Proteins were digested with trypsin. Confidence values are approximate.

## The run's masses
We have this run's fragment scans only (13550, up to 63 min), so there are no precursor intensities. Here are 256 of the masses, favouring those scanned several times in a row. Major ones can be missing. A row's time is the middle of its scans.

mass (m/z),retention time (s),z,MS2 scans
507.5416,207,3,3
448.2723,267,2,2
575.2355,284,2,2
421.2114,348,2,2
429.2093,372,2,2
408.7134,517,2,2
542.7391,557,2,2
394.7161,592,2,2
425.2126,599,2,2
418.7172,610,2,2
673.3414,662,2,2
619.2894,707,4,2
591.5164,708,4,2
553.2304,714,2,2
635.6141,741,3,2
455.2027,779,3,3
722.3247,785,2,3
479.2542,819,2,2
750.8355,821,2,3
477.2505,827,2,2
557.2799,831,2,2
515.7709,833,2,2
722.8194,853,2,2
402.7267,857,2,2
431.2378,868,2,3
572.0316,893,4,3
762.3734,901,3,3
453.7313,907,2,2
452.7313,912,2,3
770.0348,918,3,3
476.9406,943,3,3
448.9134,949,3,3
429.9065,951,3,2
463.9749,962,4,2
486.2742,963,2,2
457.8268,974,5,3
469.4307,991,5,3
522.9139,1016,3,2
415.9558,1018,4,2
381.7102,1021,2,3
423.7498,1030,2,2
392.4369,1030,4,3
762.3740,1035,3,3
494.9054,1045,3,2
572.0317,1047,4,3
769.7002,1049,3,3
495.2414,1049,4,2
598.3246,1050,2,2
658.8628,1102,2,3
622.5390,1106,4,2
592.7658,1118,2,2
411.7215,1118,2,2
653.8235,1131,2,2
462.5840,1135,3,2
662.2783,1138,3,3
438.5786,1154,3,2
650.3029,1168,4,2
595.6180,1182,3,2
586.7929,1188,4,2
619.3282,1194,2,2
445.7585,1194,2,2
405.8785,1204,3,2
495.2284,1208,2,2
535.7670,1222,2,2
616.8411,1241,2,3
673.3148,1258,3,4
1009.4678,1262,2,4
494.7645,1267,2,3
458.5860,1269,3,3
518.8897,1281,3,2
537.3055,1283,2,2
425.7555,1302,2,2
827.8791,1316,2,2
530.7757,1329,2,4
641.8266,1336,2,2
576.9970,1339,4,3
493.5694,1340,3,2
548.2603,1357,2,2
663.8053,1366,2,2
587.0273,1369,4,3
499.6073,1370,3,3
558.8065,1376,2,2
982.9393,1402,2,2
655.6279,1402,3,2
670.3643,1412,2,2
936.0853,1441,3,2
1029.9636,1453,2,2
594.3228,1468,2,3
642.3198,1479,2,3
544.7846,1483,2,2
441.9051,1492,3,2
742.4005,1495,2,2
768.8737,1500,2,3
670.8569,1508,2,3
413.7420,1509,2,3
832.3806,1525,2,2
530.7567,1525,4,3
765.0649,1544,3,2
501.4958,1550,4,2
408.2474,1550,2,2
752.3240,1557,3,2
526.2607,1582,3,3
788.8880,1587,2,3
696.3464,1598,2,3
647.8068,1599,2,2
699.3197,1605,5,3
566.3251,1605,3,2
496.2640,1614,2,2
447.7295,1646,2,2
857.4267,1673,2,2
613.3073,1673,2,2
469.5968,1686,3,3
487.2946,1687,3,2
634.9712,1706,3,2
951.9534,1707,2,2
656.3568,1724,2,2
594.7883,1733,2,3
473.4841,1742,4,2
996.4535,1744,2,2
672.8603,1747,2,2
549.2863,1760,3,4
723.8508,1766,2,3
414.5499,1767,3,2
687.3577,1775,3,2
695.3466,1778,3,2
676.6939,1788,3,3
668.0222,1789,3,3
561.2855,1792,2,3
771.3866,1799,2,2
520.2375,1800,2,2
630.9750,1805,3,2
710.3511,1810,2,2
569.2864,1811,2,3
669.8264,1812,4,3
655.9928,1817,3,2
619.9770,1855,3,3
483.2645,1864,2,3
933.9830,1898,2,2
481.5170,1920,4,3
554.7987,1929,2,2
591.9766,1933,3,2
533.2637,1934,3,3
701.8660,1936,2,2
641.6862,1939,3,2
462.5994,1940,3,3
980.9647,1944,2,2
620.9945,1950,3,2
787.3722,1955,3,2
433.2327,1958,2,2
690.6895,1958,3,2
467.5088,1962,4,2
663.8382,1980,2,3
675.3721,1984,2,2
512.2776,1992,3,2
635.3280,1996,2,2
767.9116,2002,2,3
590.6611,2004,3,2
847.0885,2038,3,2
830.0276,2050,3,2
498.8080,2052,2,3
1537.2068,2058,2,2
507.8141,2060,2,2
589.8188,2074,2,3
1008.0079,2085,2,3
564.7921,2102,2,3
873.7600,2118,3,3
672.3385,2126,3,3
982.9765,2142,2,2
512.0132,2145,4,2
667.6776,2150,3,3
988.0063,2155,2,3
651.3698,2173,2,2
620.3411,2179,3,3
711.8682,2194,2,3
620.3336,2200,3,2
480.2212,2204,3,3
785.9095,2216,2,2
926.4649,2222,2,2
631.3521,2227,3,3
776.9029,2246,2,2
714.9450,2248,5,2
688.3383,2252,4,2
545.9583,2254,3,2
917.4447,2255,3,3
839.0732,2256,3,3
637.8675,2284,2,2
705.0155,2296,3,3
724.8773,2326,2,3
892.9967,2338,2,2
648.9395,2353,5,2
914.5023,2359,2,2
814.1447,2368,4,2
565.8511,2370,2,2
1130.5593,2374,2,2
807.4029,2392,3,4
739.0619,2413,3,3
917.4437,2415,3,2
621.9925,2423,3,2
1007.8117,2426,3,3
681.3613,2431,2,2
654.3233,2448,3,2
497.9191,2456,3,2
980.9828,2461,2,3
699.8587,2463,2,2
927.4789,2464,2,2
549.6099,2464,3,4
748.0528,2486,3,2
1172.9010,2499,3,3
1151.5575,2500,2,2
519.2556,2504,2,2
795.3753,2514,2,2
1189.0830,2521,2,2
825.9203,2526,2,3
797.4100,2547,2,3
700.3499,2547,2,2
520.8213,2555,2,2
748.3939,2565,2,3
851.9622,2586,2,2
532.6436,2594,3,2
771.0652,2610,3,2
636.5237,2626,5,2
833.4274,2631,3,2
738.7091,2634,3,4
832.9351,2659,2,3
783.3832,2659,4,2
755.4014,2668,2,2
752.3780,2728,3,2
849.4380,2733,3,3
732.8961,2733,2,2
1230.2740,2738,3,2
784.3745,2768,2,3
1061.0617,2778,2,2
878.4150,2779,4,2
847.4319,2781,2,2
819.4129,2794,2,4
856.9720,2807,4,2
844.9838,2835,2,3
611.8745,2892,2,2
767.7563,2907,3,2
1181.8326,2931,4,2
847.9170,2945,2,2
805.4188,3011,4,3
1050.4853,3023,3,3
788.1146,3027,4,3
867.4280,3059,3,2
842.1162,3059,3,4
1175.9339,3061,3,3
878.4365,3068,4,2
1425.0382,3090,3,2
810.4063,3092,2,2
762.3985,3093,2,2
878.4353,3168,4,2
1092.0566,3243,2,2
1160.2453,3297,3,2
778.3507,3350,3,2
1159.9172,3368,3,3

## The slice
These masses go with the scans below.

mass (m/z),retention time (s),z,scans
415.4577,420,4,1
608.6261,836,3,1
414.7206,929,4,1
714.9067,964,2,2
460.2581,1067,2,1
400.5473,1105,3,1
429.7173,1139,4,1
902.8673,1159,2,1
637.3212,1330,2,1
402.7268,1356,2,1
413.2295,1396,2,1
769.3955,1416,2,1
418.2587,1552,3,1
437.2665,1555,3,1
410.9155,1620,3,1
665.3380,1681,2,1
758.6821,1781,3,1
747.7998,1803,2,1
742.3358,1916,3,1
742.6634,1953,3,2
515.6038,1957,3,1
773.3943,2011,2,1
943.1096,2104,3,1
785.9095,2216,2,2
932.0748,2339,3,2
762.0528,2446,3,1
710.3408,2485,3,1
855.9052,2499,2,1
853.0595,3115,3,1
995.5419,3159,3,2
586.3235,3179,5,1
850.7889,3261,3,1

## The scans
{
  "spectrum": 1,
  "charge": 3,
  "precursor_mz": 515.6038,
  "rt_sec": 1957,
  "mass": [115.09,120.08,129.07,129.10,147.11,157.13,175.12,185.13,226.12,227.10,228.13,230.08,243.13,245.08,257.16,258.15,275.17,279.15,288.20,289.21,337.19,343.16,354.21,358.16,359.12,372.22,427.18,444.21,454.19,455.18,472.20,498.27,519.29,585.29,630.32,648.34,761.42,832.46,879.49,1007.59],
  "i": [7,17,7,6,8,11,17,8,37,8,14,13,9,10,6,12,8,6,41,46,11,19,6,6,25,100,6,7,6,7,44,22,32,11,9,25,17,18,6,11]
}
Best match: INDEIQALEFPQK (confidence 0.99)
Fragment matches: 120.08 (F immonium); 129.10 (y1-18); 147.11 (y1); 157.13 (int AL-28); 185.13 (int AL); 226.12 (int PQ); 228.13 (b2); 230.08 (int ND); 243.13 (int EI); 245.08 (int DE); 257.16 (y2-18); 258.15 (y2-17); 275.17 (y2); 343.16 (b3); 354.21 (y3-18); 358.16 (int DEI); 359.12 (int NDE); 372.22 (y3); 444.21 (a4); 454.19 (b4-18); 455.18 (b4-17); 472.20 (b4); 519.29 (y4); 585.29 (b5); 630.32 (y5-18); 648.34 (y5); 761.42 (y6); 832.46 (y7)

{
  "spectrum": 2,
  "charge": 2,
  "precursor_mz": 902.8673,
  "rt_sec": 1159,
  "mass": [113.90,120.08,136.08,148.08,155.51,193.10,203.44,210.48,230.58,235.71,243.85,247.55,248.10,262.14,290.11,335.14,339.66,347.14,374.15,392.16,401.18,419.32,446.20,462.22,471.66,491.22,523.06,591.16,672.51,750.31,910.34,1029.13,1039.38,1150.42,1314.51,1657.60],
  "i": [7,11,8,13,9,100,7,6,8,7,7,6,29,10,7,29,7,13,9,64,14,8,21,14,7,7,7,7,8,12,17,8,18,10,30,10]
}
Best match: [+57.0215]-YNGVFQEC[+57.0215]C[+57.0215]QAEDK (confidence 0.75)
Fragment matches: 120.08 (F immonium); 136.08 (Y immonium); 193.10 (a1); 262.14 (y2); 335.14 (b2); 374.15 (b3-18); 392.16 (b3); 462.22 (y4); 491.22 (b4); 750.31 (y6); 910.34 (y7); 1039.38 (y8); 1150.42 (y9-17); 1314.51 (y10)

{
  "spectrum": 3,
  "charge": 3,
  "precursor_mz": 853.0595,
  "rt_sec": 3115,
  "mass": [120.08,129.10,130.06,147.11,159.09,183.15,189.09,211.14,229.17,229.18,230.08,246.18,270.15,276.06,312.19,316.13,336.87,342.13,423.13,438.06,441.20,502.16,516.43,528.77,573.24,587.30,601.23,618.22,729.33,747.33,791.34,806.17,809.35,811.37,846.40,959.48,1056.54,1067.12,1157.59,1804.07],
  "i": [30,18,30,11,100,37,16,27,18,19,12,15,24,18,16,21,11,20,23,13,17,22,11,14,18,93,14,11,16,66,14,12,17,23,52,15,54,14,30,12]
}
Best match: TSVC[+57.0215]DFVFEWETPLVC[+57.0215]PDEVK (confidence 0.99)
Fragment matches: 120.08 (F immonium); 129.10 (y1-18); 147.11 (y1); 159.09 (W immonium); 183.15 (int PL-28); 189.09 (b2); 211.14 (int PL); 246.18 (y2); 270.15 (b3-18); 276.06 (int C[+57.0215]D); 312.19 (int TPL); 316.13 (int EW); 342.13 (int PDE); 423.13 (int C[+57.0215]DF); 441.20 (int PDEV); 502.16 (int C[+57.0215]PDE); 528.77 (y9(2+)); 587.30 (y5); 729.33 (y6-18); 747.33 (y6); 791.34 (b7-18); 809.35 (b7); 846.40 (y7); 959.48 (y8); 1056.54 (y9); 1157.59 (y10)

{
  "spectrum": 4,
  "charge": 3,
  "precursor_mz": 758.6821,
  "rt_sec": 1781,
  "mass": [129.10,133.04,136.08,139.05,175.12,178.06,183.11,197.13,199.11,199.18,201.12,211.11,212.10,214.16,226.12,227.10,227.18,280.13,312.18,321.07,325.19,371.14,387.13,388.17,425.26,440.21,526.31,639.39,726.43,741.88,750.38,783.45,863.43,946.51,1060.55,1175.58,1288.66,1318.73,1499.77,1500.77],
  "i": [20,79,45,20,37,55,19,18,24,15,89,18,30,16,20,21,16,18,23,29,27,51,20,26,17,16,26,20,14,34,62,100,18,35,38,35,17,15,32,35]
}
Best match: EVC[+57.0215]C[+57.0215]PEPNLN[+0.9840]NYGSITLHR (confidence 0.98)
Fragment matches: 133.04 (C(cam) immonium); 136.08 (Y immonium); 175.12 (y1); 199.11 (int PE-28); 201.12 (a2); 211.11 (b2-18); 212.10 (int PN); 227.10 (int PE); 312.18 (y2); 321.07 (int C[+57.0215]C[+57.0215]); 325.19 (int PNL); 371.14 (b3-18); 387.13 (int C[+57.0215]PE); 425.26 (y3); 440.21 (int PNLN[+0.9840]); 526.31 (y4); 639.39 (y5); 726.43 (y6); 741.88 (y13-17(2+)); 750.38 (y13(2+)); 783.45 (y7); 863.43 (y15(2+)); 946.51 (y8); 1060.55 (y9); 1175.58 (y10); 1288.66 (y11); 1499.77 (y13); 1500.77 (y13 M+1)

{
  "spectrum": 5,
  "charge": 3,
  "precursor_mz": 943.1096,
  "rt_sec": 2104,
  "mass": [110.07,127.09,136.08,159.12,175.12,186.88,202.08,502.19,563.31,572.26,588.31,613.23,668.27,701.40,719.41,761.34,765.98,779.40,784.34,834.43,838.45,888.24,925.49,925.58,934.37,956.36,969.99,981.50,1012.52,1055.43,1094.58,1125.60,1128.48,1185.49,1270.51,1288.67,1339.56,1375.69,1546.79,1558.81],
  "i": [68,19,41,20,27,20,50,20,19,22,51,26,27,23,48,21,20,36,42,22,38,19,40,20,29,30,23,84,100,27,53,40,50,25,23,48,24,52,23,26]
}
Best match: SNVHDDC[+57.0215]QVTNPATGHLFDLSSLSGR (confidence 0.90)
Fragment matches: 110.07 (H immonium); 175.12 (y1); 202.08 (b2); 588.31 (y6-18); 668.27 (b6); 701.40 (y7-18); 719.41 (y7); 779.40 (y15(2+)); 834.43 (y8); 956.36 (b8); 981.50 (y9); 1094.58 (y10); 1270.51 (b11); 1288.67 (y12)
Likely interfering peptide: NWRDPDQTDGPGLSYLSSHIANVER, 3+, precursor 943.12. Ions: 572.26 (b4); 784.34 (b6); 838.45 (y7); 925.49 (y8); 1012.52 (y9); 1125.60 (y10); 1128.48 (b9); 1185.49 (b10); 1339.56 (b12); 1375.69 (y12)

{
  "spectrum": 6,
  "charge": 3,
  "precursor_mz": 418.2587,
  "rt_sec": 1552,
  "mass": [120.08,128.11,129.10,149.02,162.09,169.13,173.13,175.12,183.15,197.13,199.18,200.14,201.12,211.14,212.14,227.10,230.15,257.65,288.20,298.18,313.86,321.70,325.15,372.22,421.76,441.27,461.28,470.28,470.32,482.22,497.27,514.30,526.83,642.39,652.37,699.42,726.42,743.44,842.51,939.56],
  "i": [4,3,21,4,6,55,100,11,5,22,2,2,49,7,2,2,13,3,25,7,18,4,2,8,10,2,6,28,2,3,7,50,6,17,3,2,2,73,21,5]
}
Best match: SLLPVTKPEIR (confidence 0.99)
Fragment matches: 169.13 (int PV-28); 173.13 (a2); 175.12 (y1); 183.15 (int LP-28); 197.13 (int PV); 201.12 (b2); 211.14 (int LP); 212.14 (int TK-18); 227.10 (int PE); 230.15 (int TK); 257.65 (y4(2+)); 288.20 (y2); 298.18 (int PVT); 313.86 (y8(3+)); 321.70 (y5(2+)); 372.22 (y6(2+)); 421.76 (y7(2+)); 461.28 (y8-18(2+)); 470.28 (y8(2+)); 497.27 (y4-17); 514.30 (y4); 526.83 (y9(2+)); 642.39 (y5); 652.37 (int PVTKPE); 726.42 (y6-17); 743.44 (y6); 842.51 (y7); 939.56 (y8)

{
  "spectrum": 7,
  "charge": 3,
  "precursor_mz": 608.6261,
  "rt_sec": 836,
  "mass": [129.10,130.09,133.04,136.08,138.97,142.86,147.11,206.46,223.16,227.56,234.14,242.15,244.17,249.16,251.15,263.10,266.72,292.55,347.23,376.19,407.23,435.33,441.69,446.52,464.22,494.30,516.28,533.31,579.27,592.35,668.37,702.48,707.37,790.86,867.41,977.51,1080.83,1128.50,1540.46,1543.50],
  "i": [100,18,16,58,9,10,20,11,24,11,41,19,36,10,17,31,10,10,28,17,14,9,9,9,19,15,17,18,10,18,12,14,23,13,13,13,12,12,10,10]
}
Best match: KYLQYSSSC[+57.0215]N[+0.9840]GKYPK (confidence 0.99)
Fragment matches: 129.10 (y1-18); 130.09 (y1-17); 133.04 (C(cam) immonium); 136.08 (Y immonium); 147.11 (y1); 244.17 (y2); 407.23 (y3); 464.22 (int N[+0.9840]GKY); 516.28 (b4-17); 533.31 (b4); 592.35 (y5); 707.37 (y6); 790.86 (b13(2+)); 867.41 (y7); 1128.50 (y10)

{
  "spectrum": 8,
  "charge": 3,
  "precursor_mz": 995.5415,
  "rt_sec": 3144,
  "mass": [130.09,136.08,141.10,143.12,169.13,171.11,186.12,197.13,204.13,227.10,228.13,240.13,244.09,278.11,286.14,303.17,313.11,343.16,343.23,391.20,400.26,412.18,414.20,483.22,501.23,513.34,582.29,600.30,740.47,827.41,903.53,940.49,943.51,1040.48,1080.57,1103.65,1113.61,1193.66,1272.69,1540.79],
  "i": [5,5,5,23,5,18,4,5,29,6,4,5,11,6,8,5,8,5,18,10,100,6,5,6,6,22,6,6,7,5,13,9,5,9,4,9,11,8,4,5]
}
Best match: no confident match

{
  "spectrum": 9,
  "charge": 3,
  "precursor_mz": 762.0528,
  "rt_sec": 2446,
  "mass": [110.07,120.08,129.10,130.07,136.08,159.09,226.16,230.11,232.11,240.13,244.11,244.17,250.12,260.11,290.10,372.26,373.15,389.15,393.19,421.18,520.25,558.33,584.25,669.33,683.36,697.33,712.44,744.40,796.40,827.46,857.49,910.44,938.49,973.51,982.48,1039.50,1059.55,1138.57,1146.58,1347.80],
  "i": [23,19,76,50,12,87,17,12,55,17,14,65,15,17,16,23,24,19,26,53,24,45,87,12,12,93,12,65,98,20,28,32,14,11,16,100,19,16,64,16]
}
Best match: [+26.0157]-EGAHYLVWGVSSDLWGEKPK (confidence 0.75)
Fragment matches: 110.07 (H immonium); 129.10 (y1-18); 136.08 (Y immonium); 159.09 (W immonium); 226.16 (y2-18); 244.11 (int WG); 244.17 (y2); 290.10 (int SSD); 372.26 (y3); 373.15 (int WGE); 393.19 (a4); 421.18 (b4); 520.25 (b9(2+)); 558.33 (y5); 584.25 (b5); 669.33 (a6); 697.33 (b6); 744.40 (y6); 796.40 (b7); 857.49 (y7); 982.48 (b8); 1039.50 (b9); 1059.55 (y9); 1138.57 (b10); 1146.58 (y10)

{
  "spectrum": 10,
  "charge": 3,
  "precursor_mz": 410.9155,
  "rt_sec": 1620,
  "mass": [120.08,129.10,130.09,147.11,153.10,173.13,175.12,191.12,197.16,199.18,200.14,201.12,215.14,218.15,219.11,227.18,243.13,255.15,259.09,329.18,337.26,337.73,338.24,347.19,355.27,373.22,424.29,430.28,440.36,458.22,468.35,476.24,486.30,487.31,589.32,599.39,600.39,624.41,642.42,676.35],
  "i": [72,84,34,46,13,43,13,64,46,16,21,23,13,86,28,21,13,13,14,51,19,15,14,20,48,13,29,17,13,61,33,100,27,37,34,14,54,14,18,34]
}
Best match: KLLLSSLEEAK (confidence 0.99)
Fragment matches: 129.10 (y1-18); 130.09 (y1-17); 147.11 (y1); 199.18 (int LL-28); 200.14 (y2-18); 201.12 (y2-17); 215.14 (int LE-28); 218.15 (y2); 227.18 (int LL); 243.13 (int LE); 259.09 (int EE); 329.18 (y3-18); 337.26 (b3-18); 338.24 (b3-17); 347.19 (y3); 355.27 (b3); 440.36 (a4); 458.22 (y4-18); 468.35 (b4); 476.24 (y4); 589.32 (y5); 624.41 (b6-18); 642.42 (b6); 676.35 (y6)

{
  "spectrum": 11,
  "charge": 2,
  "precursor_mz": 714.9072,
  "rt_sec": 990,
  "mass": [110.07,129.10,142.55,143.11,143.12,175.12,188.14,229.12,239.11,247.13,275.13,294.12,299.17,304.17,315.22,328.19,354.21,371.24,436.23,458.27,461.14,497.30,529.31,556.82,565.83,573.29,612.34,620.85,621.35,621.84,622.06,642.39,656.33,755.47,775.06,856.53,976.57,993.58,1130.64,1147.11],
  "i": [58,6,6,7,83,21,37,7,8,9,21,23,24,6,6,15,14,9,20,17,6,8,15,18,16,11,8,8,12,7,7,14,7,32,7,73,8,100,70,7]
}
Best match: [+57.0215]-IQHHTLLASPVR (confidence 0.70)
Fragment matches: 110.07 (H immonium); 143.12 (a1); 175.12 (y1); 239.11 (int HT); 247.13 (int HH-28); 275.13 (int HH); 299.17 (b2); 354.21 (y3-17); 371.24 (y3); 436.23 (b3); 458.27 (y4); 497.30 (y9(2+)); 529.31 (y5); 556.82 (y10-18(2+)); 565.83 (y10(2+)); 573.29 (b4); 620.85 (y11-18(2+)); 621.35 (y11-18(2+) M+1); 642.39 (y6); 656.33 (b5-18); 755.47 (y7); 856.53 (y8); 976.57 (y9-17); 993.58 (y9); 1130.64 (y10)

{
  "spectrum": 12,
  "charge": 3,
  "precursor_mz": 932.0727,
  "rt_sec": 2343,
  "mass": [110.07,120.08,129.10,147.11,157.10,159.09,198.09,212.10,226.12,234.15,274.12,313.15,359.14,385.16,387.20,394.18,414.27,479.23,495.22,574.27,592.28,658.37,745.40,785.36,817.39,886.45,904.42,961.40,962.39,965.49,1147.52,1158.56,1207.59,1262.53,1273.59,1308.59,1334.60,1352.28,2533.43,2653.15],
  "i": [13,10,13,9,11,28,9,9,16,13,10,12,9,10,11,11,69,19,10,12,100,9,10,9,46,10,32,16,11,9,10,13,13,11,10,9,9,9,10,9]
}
Best match: TMAGQDEEVVQC[+57.0215]LADGWSPQPTC[+57.0215]SK (confidence 0.90)
Fragment matches: 129.10 (y1-18); 147.11 (y1); 159.09 (W immonium); 226.12 (int PQ); 234.15 (y2); 274.12 (int C[+57.0215]L); 313.15 (int SPQ); 359.14 (int DGW); 394.18 (y3); 495.22 (y4); 574.27 (y10(2+)); 592.28 (y5); 817.39 (y7); 904.42 (y8); 961.40 (b9); 1147.52 (y10)

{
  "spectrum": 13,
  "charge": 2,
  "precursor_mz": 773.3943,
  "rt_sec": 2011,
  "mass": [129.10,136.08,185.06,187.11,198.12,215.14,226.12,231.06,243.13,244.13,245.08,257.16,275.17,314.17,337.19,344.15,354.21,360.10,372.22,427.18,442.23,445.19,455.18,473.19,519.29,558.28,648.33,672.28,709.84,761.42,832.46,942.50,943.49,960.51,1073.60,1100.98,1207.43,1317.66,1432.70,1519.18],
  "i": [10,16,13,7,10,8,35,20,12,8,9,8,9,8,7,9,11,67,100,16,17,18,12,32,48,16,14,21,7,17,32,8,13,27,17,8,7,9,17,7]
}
Relative to scan 1, the neutral mass is about 0.98 Da heavier. The peaks in common include that scan's y2, y3, y4, y5, y6 and y7. Moved by the same mass: that scan's b3 to 344.15, b4 to 473.19.
Best match: IN[+0.9840]DEIQALEFPQK (confidence 0.99)
Fragment matches: 129.10 (y1-18); 198.12 (int PQ-28); 215.14 (int EI-28); 226.12 (int PQ); 231.06 (int N[+0.9840]D); 243.13 (int EI); 245.08 (int DE); 257.16 (y2-18); 275.17 (y2); 314.17 (int ALE); 344.15 (b3); 354.21 (y3-18); 360.10 (int N[+0.9840]DE); 372.22 (y3); 442.23 (int EIQA); 445.19 (a4); 455.18 (b4-18); 473.19 (b4); 519.29 (y4); 648.33 (y5); 761.42 (y6); 832.46 (y7); 942.50 (y8-18); 943.49 (y8-17); 960.51 (y8); 1073.60 (y9); 1317.66 (y11); 1432.70 (y12)

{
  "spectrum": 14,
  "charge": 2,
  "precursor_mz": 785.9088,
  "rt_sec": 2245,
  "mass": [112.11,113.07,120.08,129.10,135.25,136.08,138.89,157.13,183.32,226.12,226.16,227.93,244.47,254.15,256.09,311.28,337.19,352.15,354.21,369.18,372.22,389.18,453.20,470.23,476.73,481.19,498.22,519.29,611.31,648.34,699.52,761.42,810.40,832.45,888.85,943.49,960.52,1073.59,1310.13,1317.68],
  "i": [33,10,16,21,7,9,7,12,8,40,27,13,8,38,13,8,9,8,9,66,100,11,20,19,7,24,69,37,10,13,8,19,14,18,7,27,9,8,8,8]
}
Relative to scan 1, the neutral mass is about 26.01 Da heavier. Shared peaks include that scan's y3, y4, y5, y6 and y7. Shifted by that mass: that scan's b2 to 254.15, b3 to 369.18, b4 to 498.22, b5 to 611.31.
Best match: [+26.0157]-INDEIQALEFPQK (confidence 0.85)
Fragment matches: 112.11 (a1); 120.08 (F immonium); 129.10 (y1-18); 226.12 (int PQ); 226.16 (a2); 254.15 (b2); 352.15 (b3-17); 354.21 (y3-18); 369.18 (b3); 372.22 (y3); 470.23 (a4); 481.19 (b4-17); 498.22 (b4); 519.29 (y4); 611.31 (b5); 648.34 (y5); 761.42 (y6); 810.40 (b7); 832.45 (y7); 943.49 (y8-17); 960.52 (y8); 1073.59 (y9); 1317.68 (y11)

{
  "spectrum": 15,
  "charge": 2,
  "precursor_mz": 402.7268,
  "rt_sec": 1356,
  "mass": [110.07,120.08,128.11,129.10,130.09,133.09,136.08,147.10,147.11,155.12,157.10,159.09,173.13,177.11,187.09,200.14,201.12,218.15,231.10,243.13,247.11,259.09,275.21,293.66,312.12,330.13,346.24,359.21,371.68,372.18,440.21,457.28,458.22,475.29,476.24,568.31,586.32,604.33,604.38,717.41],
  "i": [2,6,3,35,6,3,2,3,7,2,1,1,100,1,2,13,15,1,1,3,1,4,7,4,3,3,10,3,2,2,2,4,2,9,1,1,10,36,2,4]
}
Best match: SLEEAKK (confidence 0.99)
Fragment matches: 129.10 (y1-18); 130.09 (y1-17); 147.11 (y1); 173.13 (a2); 200.14 (int AK); 201.12 (b2); 231.10 (int EE-28); 243.13 (int LE); 259.09 (int EE); 275.21 (y2); 293.66 (y5-18(2+)); 312.12 (int EEA-18); 330.13 (int EEA); 346.24 (y3); 359.21 (y6(2+)); 372.18 (int LEE); 457.28 (y4-18); 458.22 (int EEAK); 475.29 (y4); 586.32 (y5-18); 604.33 (y5); 717.41 (y6)

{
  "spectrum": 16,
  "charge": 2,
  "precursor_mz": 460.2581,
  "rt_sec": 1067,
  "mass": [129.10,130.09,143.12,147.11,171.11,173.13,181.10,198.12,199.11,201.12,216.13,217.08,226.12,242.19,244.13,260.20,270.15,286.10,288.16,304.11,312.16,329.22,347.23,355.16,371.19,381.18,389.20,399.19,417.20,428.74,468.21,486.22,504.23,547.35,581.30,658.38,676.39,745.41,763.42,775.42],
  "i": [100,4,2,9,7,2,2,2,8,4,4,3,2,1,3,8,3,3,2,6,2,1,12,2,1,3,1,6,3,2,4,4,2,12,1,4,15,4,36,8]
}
Best match: [+57.0215]-VSESLSLK (confidence 0.85)
Fragment matches: 129.10 (a1); 130.09 (y1-17); 147.11 (y1); 173.13 (int SL-28); 201.12 (int SL); 216.13 (a2); 217.08 (int SE); 226.12 (b2-18); 242.19 (y2-18); 244.13 (b2); 260.20 (y2); 270.15 (int SLS-18); 286.10 (int SES-18); 288.16 (int SLS); 304.11 (int SES); 329.22 (y3-18); 347.23 (y3); 355.16 (b3-18); 417.20 (int SESL); 547.35 (y5); 658.38 (y6-18); 676.39 (y6); 745.41 (y7-18); 763.42 (y7)

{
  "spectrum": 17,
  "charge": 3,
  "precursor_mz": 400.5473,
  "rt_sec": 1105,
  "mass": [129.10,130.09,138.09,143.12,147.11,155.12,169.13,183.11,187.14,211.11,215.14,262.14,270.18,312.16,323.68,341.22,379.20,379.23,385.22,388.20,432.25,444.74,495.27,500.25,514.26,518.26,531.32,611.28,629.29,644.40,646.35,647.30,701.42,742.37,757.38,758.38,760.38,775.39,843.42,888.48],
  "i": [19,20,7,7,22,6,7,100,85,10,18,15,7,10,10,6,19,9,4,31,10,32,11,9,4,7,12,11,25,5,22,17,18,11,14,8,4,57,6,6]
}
Best match: E[-18.0106]VTLEDRLDK (confidence 0.75); else EVT[-18.0106]LEDRLDK (confidence 0.10)
Same sequence; the site is what is uncertain.
Fragment matches (top candidate): 129.10 (y1-18); 130.09 (y1-17); 147.11 (y1); 183.11 (a2); 187.14 (int TL-28); 211.11 (b2); 215.14 (int TL); 262.14 (y2); 312.16 (b3); 323.68 (y5(2+)); 379.20 (y6-18(2+)); 385.22 (int DRL); 388.20 (y6(2+)); 444.74 (y7(2+)); 495.27 (y8(2+)); 500.25 (int DRLD); 514.26 (int LEDR); 518.26 (b9-18(2+)); 531.32 (y4); 646.35 (y5); 757.38 (y6-18); 775.39 (y6); 888.48 (y7)

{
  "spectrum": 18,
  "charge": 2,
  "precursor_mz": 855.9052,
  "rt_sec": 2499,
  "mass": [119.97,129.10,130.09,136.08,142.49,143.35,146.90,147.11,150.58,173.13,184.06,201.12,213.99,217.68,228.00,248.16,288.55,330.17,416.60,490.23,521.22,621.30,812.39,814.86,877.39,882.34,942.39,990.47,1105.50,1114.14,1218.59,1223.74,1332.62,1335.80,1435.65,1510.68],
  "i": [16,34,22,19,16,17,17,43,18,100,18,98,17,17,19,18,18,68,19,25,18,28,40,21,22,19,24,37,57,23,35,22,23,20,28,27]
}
Best match: no peptide assigned

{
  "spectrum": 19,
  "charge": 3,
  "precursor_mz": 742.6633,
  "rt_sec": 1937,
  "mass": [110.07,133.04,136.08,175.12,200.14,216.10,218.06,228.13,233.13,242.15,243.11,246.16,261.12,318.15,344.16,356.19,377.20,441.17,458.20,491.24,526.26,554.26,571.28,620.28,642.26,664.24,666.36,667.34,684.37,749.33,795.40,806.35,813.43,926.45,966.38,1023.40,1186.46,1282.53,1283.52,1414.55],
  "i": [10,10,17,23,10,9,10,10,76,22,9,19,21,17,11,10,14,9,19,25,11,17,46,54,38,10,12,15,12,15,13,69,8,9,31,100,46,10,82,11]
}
Best match: NTQNLLQMPYGC[+57.0215]GEQ[+0.9840]NMAR (confidence 0.85); else NTQNLLQMPYGC[+57.0215]GEQN[+0.9840]MAR (confidence 0.15)
Same sequence; the site is what is uncertain.
Fragment matches (top candidate): 133.04 (C(cam) immonium); 136.08 (Y immonium); 175.12 (y1); 200.14 (int NL-28); 216.10 (b2); 218.06 (int GC[+57.0215]); 228.13 (int NL); 233.13 (int PY-28); 242.15 (int LQ); 243.11 (int QN); 246.16 (y2); 261.12 (int PY); 318.15 (int PYG); 344.16 (b3); 356.19 (int QNL); 377.20 (y3); 441.17 (b4-17); 458.20 (b4); 491.24 (y4); 554.26 (b5-17); 571.28 (b5); 620.28 (y5); 642.26 (y11(2+)); 664.24 (int PYGC[+57.0215]GE); 666.36 (b6-18); 667.34 (b6-17); 684.37 (b6); 749.33 (y6); 795.40 (b7-17); 806.35 (y7); 926.45 (b8-17); 966.38 (y8); 1023.40 (y9); 1186.46 (y10); 1283.52 (y11); 1414.55 (y12)

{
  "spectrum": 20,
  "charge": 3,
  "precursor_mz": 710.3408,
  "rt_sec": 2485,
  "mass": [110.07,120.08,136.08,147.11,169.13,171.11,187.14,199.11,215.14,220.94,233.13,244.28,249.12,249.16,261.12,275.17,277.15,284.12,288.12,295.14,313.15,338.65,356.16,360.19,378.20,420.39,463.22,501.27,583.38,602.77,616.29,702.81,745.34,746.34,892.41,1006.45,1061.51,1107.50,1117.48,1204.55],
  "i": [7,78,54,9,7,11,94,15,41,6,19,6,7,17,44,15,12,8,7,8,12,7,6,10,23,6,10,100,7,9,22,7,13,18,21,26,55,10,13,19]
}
Best match: TLYLADTFPTNFEDPEGAK (confidence 0.99)
Fragment matches: 120.08 (F immonium); 136.08 (Y immonium); 147.11 (y1); 171.11 (int PT-28); 187.14 (a2); 199.11 (int PT); 215.14 (b2); 249.12 (int TF); 249.16 (int LY-28); 275.17 (y3); 277.15 (int LY); 284.12 (int PEG); 288.12 (int ADT); 295.14 (int PTN-18); 313.15 (int PTN); 360.19 (b3-18); 378.20 (b3); 463.22 (int YLAD); 501.27 (y5); 602.77 (y11(2+)); 616.29 (y6); 745.34 (y7); 892.41 (y8); 1006.45 (y9); 1107.50 (y10); 1204.55 (y11)

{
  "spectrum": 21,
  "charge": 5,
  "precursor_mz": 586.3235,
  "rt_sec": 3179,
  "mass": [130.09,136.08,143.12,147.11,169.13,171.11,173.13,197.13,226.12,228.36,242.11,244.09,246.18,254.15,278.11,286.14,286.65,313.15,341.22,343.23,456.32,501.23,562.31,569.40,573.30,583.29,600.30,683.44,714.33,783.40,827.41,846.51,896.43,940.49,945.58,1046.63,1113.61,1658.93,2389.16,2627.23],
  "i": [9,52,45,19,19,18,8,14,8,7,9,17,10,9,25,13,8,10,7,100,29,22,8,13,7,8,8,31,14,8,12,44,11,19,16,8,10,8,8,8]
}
Best match: AVDQSVLLMRPEAELSAATVYNLLPVK (confidence 0.99)
Fragment matches: 130.09 (y1-17); 136.08 (Y immonium); 143.12 (a2); 147.11 (y1); 169.13 (int PV-28); 171.11 (b2); 197.13 (int PV); 244.09 (int DQ); 246.18 (y2); 278.11 (int YN); 286.14 (b3); 341.22 (int NLL); 343.23 (y3); 456.32 (y4); 501.23 (b5); 569.40 (y5); 600.30 (b6); 683.44 (y6); 846.51 (y7); 945.58 (y8); 1046.63 (y9); 1113.61 (b10)

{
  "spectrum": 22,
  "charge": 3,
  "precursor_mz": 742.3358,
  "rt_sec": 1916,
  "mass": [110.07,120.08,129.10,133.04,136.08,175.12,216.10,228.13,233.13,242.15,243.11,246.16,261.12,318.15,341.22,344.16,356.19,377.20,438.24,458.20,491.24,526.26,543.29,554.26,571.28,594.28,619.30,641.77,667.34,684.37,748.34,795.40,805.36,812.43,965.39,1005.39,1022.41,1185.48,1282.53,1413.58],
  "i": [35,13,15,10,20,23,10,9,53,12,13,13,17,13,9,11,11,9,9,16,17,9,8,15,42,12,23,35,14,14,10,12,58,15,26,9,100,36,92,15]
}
Against scan 19, the neutral mass is about 0.98 Da lighter. Recurring here: scan 19's b3, b4, b5, b6, y1, y2, y3 and y4. Shifted by that mass: scan 19's y5 to 619.30, y6 to 748.34, y7 to 805.36, y8 to 965.39, y9 to 1022.41.
Best match: NTQNLLQMPYGC[+57.0215]GEQNMAR (confidence 0.99)
Fragment matches: 133.04 (C(cam) immonium); 136.08 (Y immonium); 175.12 (y1); 216.10 (b2); 228.13 (int NL); 233.13 (int PY-28); 242.15 (int LQ); 243.11 (int QN); 246.16 (y2); 261.12 (int PY); 318.15 (int PYG); 341.22 (int NLL); 344.16 (b3); 356.19 (int QNL); 377.20 (y3); 458.20 (b4); 491.24 (y4); 543.29 (a5); 554.26 (b5-17); 571.28 (b5); 619.30 (y5); 641.77 (y11(2+)); 667.34 (b6-17); 684.37 (b6); 748.34 (y6); 795.40 (b7-17); 805.36 (y7); 812.43 (b7); 965.39 (y8); 1005.39 (y9-17); 1022.41 (y9); 1185.48 (y10); 1282.53 (y11); 1413.58 (y12)

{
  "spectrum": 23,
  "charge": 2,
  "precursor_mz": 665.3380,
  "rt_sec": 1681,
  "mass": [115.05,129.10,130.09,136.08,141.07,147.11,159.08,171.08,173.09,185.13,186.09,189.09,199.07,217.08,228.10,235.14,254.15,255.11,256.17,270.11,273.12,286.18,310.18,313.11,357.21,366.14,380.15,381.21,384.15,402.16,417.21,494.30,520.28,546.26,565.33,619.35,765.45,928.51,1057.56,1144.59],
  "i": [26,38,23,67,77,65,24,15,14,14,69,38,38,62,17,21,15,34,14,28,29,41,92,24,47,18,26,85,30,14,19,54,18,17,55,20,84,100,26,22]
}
Best match: GGASEYVTALAYK (confidence 0.99)
Fragment matches: 115.05 (b2); 129.10 (y1-18); 130.09 (y1-17); 136.08 (Y immonium); 141.07 (int AS-18); 147.11 (y1); 159.08 (int AS); 173.09 (int TA); 185.13 (int AL); 186.09 (b3); 189.09 (int SE-28); 199.07 (int SE-18); 217.08 (int SE); 255.11 (b4-18); 256.17 (int ALA); 273.12 (b4); 286.18 (int TAL); 310.18 (y2); 357.21 (int TALA); 380.15 (int SEY); 381.21 (y3); 384.15 (b5-18); 402.16 (b5); 494.30 (y4); 520.28 (y9-18(2+)); 565.33 (y5); 765.45 (y7); 928.51 (y8); 1057.56 (y9); 1144.59 (y10)

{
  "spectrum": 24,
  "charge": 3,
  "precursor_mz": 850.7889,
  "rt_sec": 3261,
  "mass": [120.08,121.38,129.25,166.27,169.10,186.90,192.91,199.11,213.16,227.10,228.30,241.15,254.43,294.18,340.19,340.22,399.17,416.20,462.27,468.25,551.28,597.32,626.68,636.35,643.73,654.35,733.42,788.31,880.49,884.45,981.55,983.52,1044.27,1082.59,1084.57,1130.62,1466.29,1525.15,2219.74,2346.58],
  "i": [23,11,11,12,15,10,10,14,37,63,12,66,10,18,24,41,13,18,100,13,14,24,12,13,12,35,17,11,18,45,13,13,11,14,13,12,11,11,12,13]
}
Best match: [+26.0157]-TLVEQGFTVPEIQTTFGTIPAFK (confidence 0.40)
Fragment matches: 120.08 (F immonium); 169.10 (int PA); 199.11 (int PE-28); 213.16 (a2); 227.10 (int PE); 241.15 (b2); 294.18 (y2); 340.19 (int PEI); 340.22 (b3); 462.27 (y4); 468.25 (int PEIQ); 597.32 (b5); 654.35 (b6); 733.42 (y7); 880.49 (y8); 884.45 (b8-18); 981.55 (y9); 983.52 (b9-18); 1082.59 (y10)

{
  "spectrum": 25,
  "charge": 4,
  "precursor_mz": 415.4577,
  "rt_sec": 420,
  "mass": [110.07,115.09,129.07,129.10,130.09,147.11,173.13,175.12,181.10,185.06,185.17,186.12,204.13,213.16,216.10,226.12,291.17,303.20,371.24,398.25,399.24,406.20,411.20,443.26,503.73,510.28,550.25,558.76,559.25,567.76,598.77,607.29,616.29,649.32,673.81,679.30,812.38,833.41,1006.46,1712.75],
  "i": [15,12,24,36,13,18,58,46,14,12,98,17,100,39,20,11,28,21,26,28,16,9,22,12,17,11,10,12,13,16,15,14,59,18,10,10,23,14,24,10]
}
Best match: VITNPQGHYDKDSGK (confidence 0.99)
Fragment matches: 110.07 (H immonium); 129.10 (y1-18); 130.09 (y1-17); 147.11 (y1); 185.17 (a2); 186.12 (y2-18); 204.13 (y2); 213.16 (b2); 216.10 (int TN); 226.12 (int PQ); 291.17 (y3); 406.20 (y4); 411.20 (y11(3+)); 503.73 (y9(2+)); 558.76 (y10-18(2+)); 559.25 (y10-17(2+)); 567.76 (y10(2+)); 607.29 (y11-18(2+)); 616.29 (y11(2+)); 649.32 (y6); 812.38 (y7); 1006.46 (y9)

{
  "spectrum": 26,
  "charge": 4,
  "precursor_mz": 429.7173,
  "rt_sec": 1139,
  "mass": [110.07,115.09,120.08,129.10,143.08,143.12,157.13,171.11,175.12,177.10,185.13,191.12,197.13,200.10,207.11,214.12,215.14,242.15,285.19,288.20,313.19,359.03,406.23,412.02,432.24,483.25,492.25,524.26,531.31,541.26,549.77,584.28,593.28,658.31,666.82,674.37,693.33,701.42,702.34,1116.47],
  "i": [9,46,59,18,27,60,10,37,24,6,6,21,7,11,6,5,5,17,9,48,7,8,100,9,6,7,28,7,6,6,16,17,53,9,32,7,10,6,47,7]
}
Best match: AAGLAFSDGDHRTEIR (confidence 0.99)
Fragment matches: 110.07 (H immonium); 115.09 (a2); 120.08 (F immonium); 143.08 (b2); 143.12 (int GL-28); 157.13 (int LA-28); 171.11 (int GL); 175.12 (y1); 185.13 (int LA); 200.10 (b3); 242.15 (int AGL); 285.19 (a4); 288.20 (y2); 313.19 (b4); 406.23 (y6(2+)); 483.25 (y8-18(2+)); 492.25 (y8(2+)); 524.26 (int HRTE); 541.26 (y9-17(2+)); 549.77 (y9(2+)); 584.28 (y10-18(2+)); 593.28 (y10(2+)); 658.31 (y11-17(2+)); 666.82 (y11(2+)); 693.33 (y12-18(2+)); 702.34 (y12(2+))

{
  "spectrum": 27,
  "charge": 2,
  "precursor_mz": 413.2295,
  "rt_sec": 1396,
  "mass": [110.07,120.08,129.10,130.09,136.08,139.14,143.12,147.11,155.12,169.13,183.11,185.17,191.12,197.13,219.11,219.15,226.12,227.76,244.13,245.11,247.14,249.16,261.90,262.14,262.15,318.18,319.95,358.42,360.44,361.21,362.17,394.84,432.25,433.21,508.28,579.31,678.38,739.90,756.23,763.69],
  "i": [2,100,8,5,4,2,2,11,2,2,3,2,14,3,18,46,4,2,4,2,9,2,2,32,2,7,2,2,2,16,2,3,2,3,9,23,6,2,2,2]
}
Best match: FVGFLDK (confidence 0.70)
Fragment matches: 120.08 (F immonium); 129.10 (y1-18); 130.09 (y1-17); 147.11 (y1); 219.15 (a2); 244.13 (y2-18); 245.11 (y2-17); 247.14 (b2); 262.14 (y2); 318.18 (int GFL); 433.21 (int GFLD); 579.31 (y5); 678.38 (y6)

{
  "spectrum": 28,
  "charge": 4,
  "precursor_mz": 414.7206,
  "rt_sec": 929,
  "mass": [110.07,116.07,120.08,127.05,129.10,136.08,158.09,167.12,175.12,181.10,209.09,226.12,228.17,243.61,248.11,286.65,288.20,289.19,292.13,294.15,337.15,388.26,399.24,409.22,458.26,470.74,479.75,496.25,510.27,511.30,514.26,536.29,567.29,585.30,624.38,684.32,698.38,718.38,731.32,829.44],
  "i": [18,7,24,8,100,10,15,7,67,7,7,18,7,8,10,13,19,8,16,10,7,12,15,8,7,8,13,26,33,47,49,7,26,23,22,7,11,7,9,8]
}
Best match: KVTEENKELAN[-17.0265]ELR (confidence 0.75)
Fragment matches: 158.09 (y1-17); 175.12 (y1); 228.17 (b2); 288.20 (y2); 399.24 (y3-18); 458.26 (b4); 470.74 (b8-18(2+)); 479.75 (b8(2+)); 496.25 (y4-18); 514.26 (y4); 536.29 (b9(2+)); 567.29 (y5-18); 585.30 (y5); 684.32 (b6-17); 698.38 (y6); 829.44 (b7)

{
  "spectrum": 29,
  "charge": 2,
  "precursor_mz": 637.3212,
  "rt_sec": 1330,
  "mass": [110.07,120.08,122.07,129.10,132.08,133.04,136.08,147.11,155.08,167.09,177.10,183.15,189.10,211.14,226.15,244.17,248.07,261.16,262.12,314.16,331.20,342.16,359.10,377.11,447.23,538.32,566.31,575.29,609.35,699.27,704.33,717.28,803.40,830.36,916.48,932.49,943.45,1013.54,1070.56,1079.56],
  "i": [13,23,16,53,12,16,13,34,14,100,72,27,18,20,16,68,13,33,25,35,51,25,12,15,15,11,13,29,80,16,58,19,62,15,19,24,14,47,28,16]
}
Best match: [+57.0215]-HFC[+57.0215]GGTLISPK (confidence 0.45); else H[+57.0215]FC[+57.0215]GGTLISPK (confidence 0.45)
Same sequence; the site is what is uncertain.
Fragment matches (top candidate): 110.07 (H immonium); 120.08 (F immonium); 129.10 (y1-18); 133.04 (C(cam) immonium); 147.11 (y1); 167.09 (a1); 226.15 (y2-18); 244.17 (y2); 314.16 (a2); 331.20 (y3); 342.16 (b2); 699.27 (b6-18); 717.28 (b6); 830.36 (b7); 932.49 (y9); 943.45 (b8); 1079.56 (y10)

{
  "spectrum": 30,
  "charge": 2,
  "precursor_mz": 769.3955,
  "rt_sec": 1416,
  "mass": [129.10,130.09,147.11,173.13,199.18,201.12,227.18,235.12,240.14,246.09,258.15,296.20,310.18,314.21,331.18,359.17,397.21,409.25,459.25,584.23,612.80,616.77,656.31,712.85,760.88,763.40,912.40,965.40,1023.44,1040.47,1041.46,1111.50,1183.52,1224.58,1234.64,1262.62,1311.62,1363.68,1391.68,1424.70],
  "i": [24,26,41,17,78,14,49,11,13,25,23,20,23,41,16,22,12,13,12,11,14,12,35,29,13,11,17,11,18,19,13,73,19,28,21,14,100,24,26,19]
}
Best match: ILSLAQDQVGGSAEK with a sodium ion in place of a proton (+21.982 Da); the site is not settled (confidence 0.90)
Fragment matches: 129.10 (y1-18); 130.09 (y1-17); 147.11 (y1); 173.13 (int LS-28); 199.18 (a2); 201.12 (int LS); 227.18 (b2); 258.15 (y2-18); 296.20 (b3-18); 314.21 (b3); 612.80 (y12(2+)); 656.31 (y13(2+)); 712.85 (y14(2+)); 760.88 (parent-17(2+)); 763.40 (b7); 1023.44 (y10-17); 1040.47 (y10); 1111.50 (y11); 1224.58 (y12); 1311.62 (y13); 1363.68 (a14); 1391.68 (b14); 1424.70 (y14)

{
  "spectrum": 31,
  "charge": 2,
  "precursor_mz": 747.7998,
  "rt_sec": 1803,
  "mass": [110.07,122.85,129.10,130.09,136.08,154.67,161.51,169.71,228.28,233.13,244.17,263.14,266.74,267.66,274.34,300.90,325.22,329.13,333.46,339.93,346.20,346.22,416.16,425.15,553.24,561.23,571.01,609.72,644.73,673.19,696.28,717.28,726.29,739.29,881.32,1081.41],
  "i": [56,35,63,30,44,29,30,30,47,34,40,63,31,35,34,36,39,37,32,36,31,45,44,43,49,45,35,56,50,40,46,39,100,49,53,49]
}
Best match: unidentified

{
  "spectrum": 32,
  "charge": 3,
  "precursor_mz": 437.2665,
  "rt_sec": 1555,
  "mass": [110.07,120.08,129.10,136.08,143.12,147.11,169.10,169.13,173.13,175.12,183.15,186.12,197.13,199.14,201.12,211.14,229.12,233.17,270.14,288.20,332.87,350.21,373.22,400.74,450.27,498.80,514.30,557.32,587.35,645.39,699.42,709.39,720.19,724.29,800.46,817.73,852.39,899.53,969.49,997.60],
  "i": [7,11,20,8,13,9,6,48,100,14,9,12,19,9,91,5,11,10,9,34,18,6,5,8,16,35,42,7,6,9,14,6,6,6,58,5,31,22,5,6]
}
Against scan 6, this peptide measures about 57.02 Da heavier. The peaks in common include scan 6's b2, y1, y2 and y4. Shifted by that mass, divided by the ion's charge: that scan's y5 to 699.42, y5(2+) to 350.21, y6 to 800.46, y6(2+) to 400.74, y7 to 899.53.
Best match: SLLPVTK[+57.0215]PEIR (confidence 0.75)
Fragment matches: 169.13 (int PV-28); 173.13 (a2); 175.12 (y1); 183.15 (int LP-28); 197.13 (int PV); 201.12 (b2); 211.14 (int LP); 288.20 (y2); 332.87 (y8(3+)); 350.21 (y5(2+)); 400.74 (y6(2+)); 450.27 (y7(2+)); 498.80 (y8(2+)); 514.30 (y4); 699.42 (y5); 709.39 (int PVTK[+57.0215]PE); 800.46 (y6); 899.53 (y7)

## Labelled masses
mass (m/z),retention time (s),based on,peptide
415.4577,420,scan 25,VITNPQGHYDKDSGK
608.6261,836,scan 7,KYLQYSSSC[+57.0215]N[+0.9840]GKYPK
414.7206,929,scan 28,KVTEENKELAN[-17.0265]ELR (uncertain)
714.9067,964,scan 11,[+57.0215]-IQHHTLLASPVR (uncertain)
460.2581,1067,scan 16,[+57.0215]-VSESLSLK
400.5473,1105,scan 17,E[-18.0106]VTLEDRLDK (site uncertain)
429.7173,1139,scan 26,AAGLAFSDGDHRTEIR
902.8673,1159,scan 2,[+57.0215]-YNGVFQEC[+57.0215]C[+57.0215]QAEDK (uncertain)
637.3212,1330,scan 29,[+57.0215]-HFC[+57.0215]GGTLISPK (site uncertain)
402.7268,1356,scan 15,SLEEAKK
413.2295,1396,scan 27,FVGFLDK (uncertain)
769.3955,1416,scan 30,ILSLAQDQVGGSAEK with a sodium ion in place of a proton (+21.982 Da) (unlocalised)
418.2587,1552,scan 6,SLLPVTKPEIR
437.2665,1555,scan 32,SLLPVTK[+57.0215]PEIR (uncertain)
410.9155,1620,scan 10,KLLLSSLEEAK
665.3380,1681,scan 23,GGASEYVTALAYK
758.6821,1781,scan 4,EVC[+57.0215]C[+57.0215]PEPNLN[+0.9840]NYGSITLHR
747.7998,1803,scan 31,not assigned
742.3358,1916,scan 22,NTQNLLQMPYGC[+57.0215]GEQNMAR
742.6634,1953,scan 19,NTQNLLQMPYGC[+57.0215]GEQ[+0.9840]NMAR (site uncertain)
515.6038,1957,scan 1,INDEIQALEFPQK
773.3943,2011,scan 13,IN[+0.9840]DEIQALEFPQK
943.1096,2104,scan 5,SNVHDDC[+57.0215]QVTNPATGHLFDLSSLSGR
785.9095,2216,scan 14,[+26.0157]-INDEIQALEFPQK
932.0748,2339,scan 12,TMAGQDEEVVQC[+57.0215]LADGWSPQPTC[+57.0215]SK
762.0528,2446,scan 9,[+26.0157]-EGAHYLVWGVSSDLWGEKPK (uncertain)
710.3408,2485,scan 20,TLYLADTFPTNFEDPEGAK
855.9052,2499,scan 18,not assigned
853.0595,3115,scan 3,TSVC[+57.0215]DFVFEWETPLVC[+57.0215]PDEVK
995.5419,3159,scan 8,not assigned
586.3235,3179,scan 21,AVDQSVLLMRPEAELSAATVYNLLPVK
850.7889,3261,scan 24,[+26.0157]-TLVEQGFTVPEIQTTFGTIPAFK (only a guess)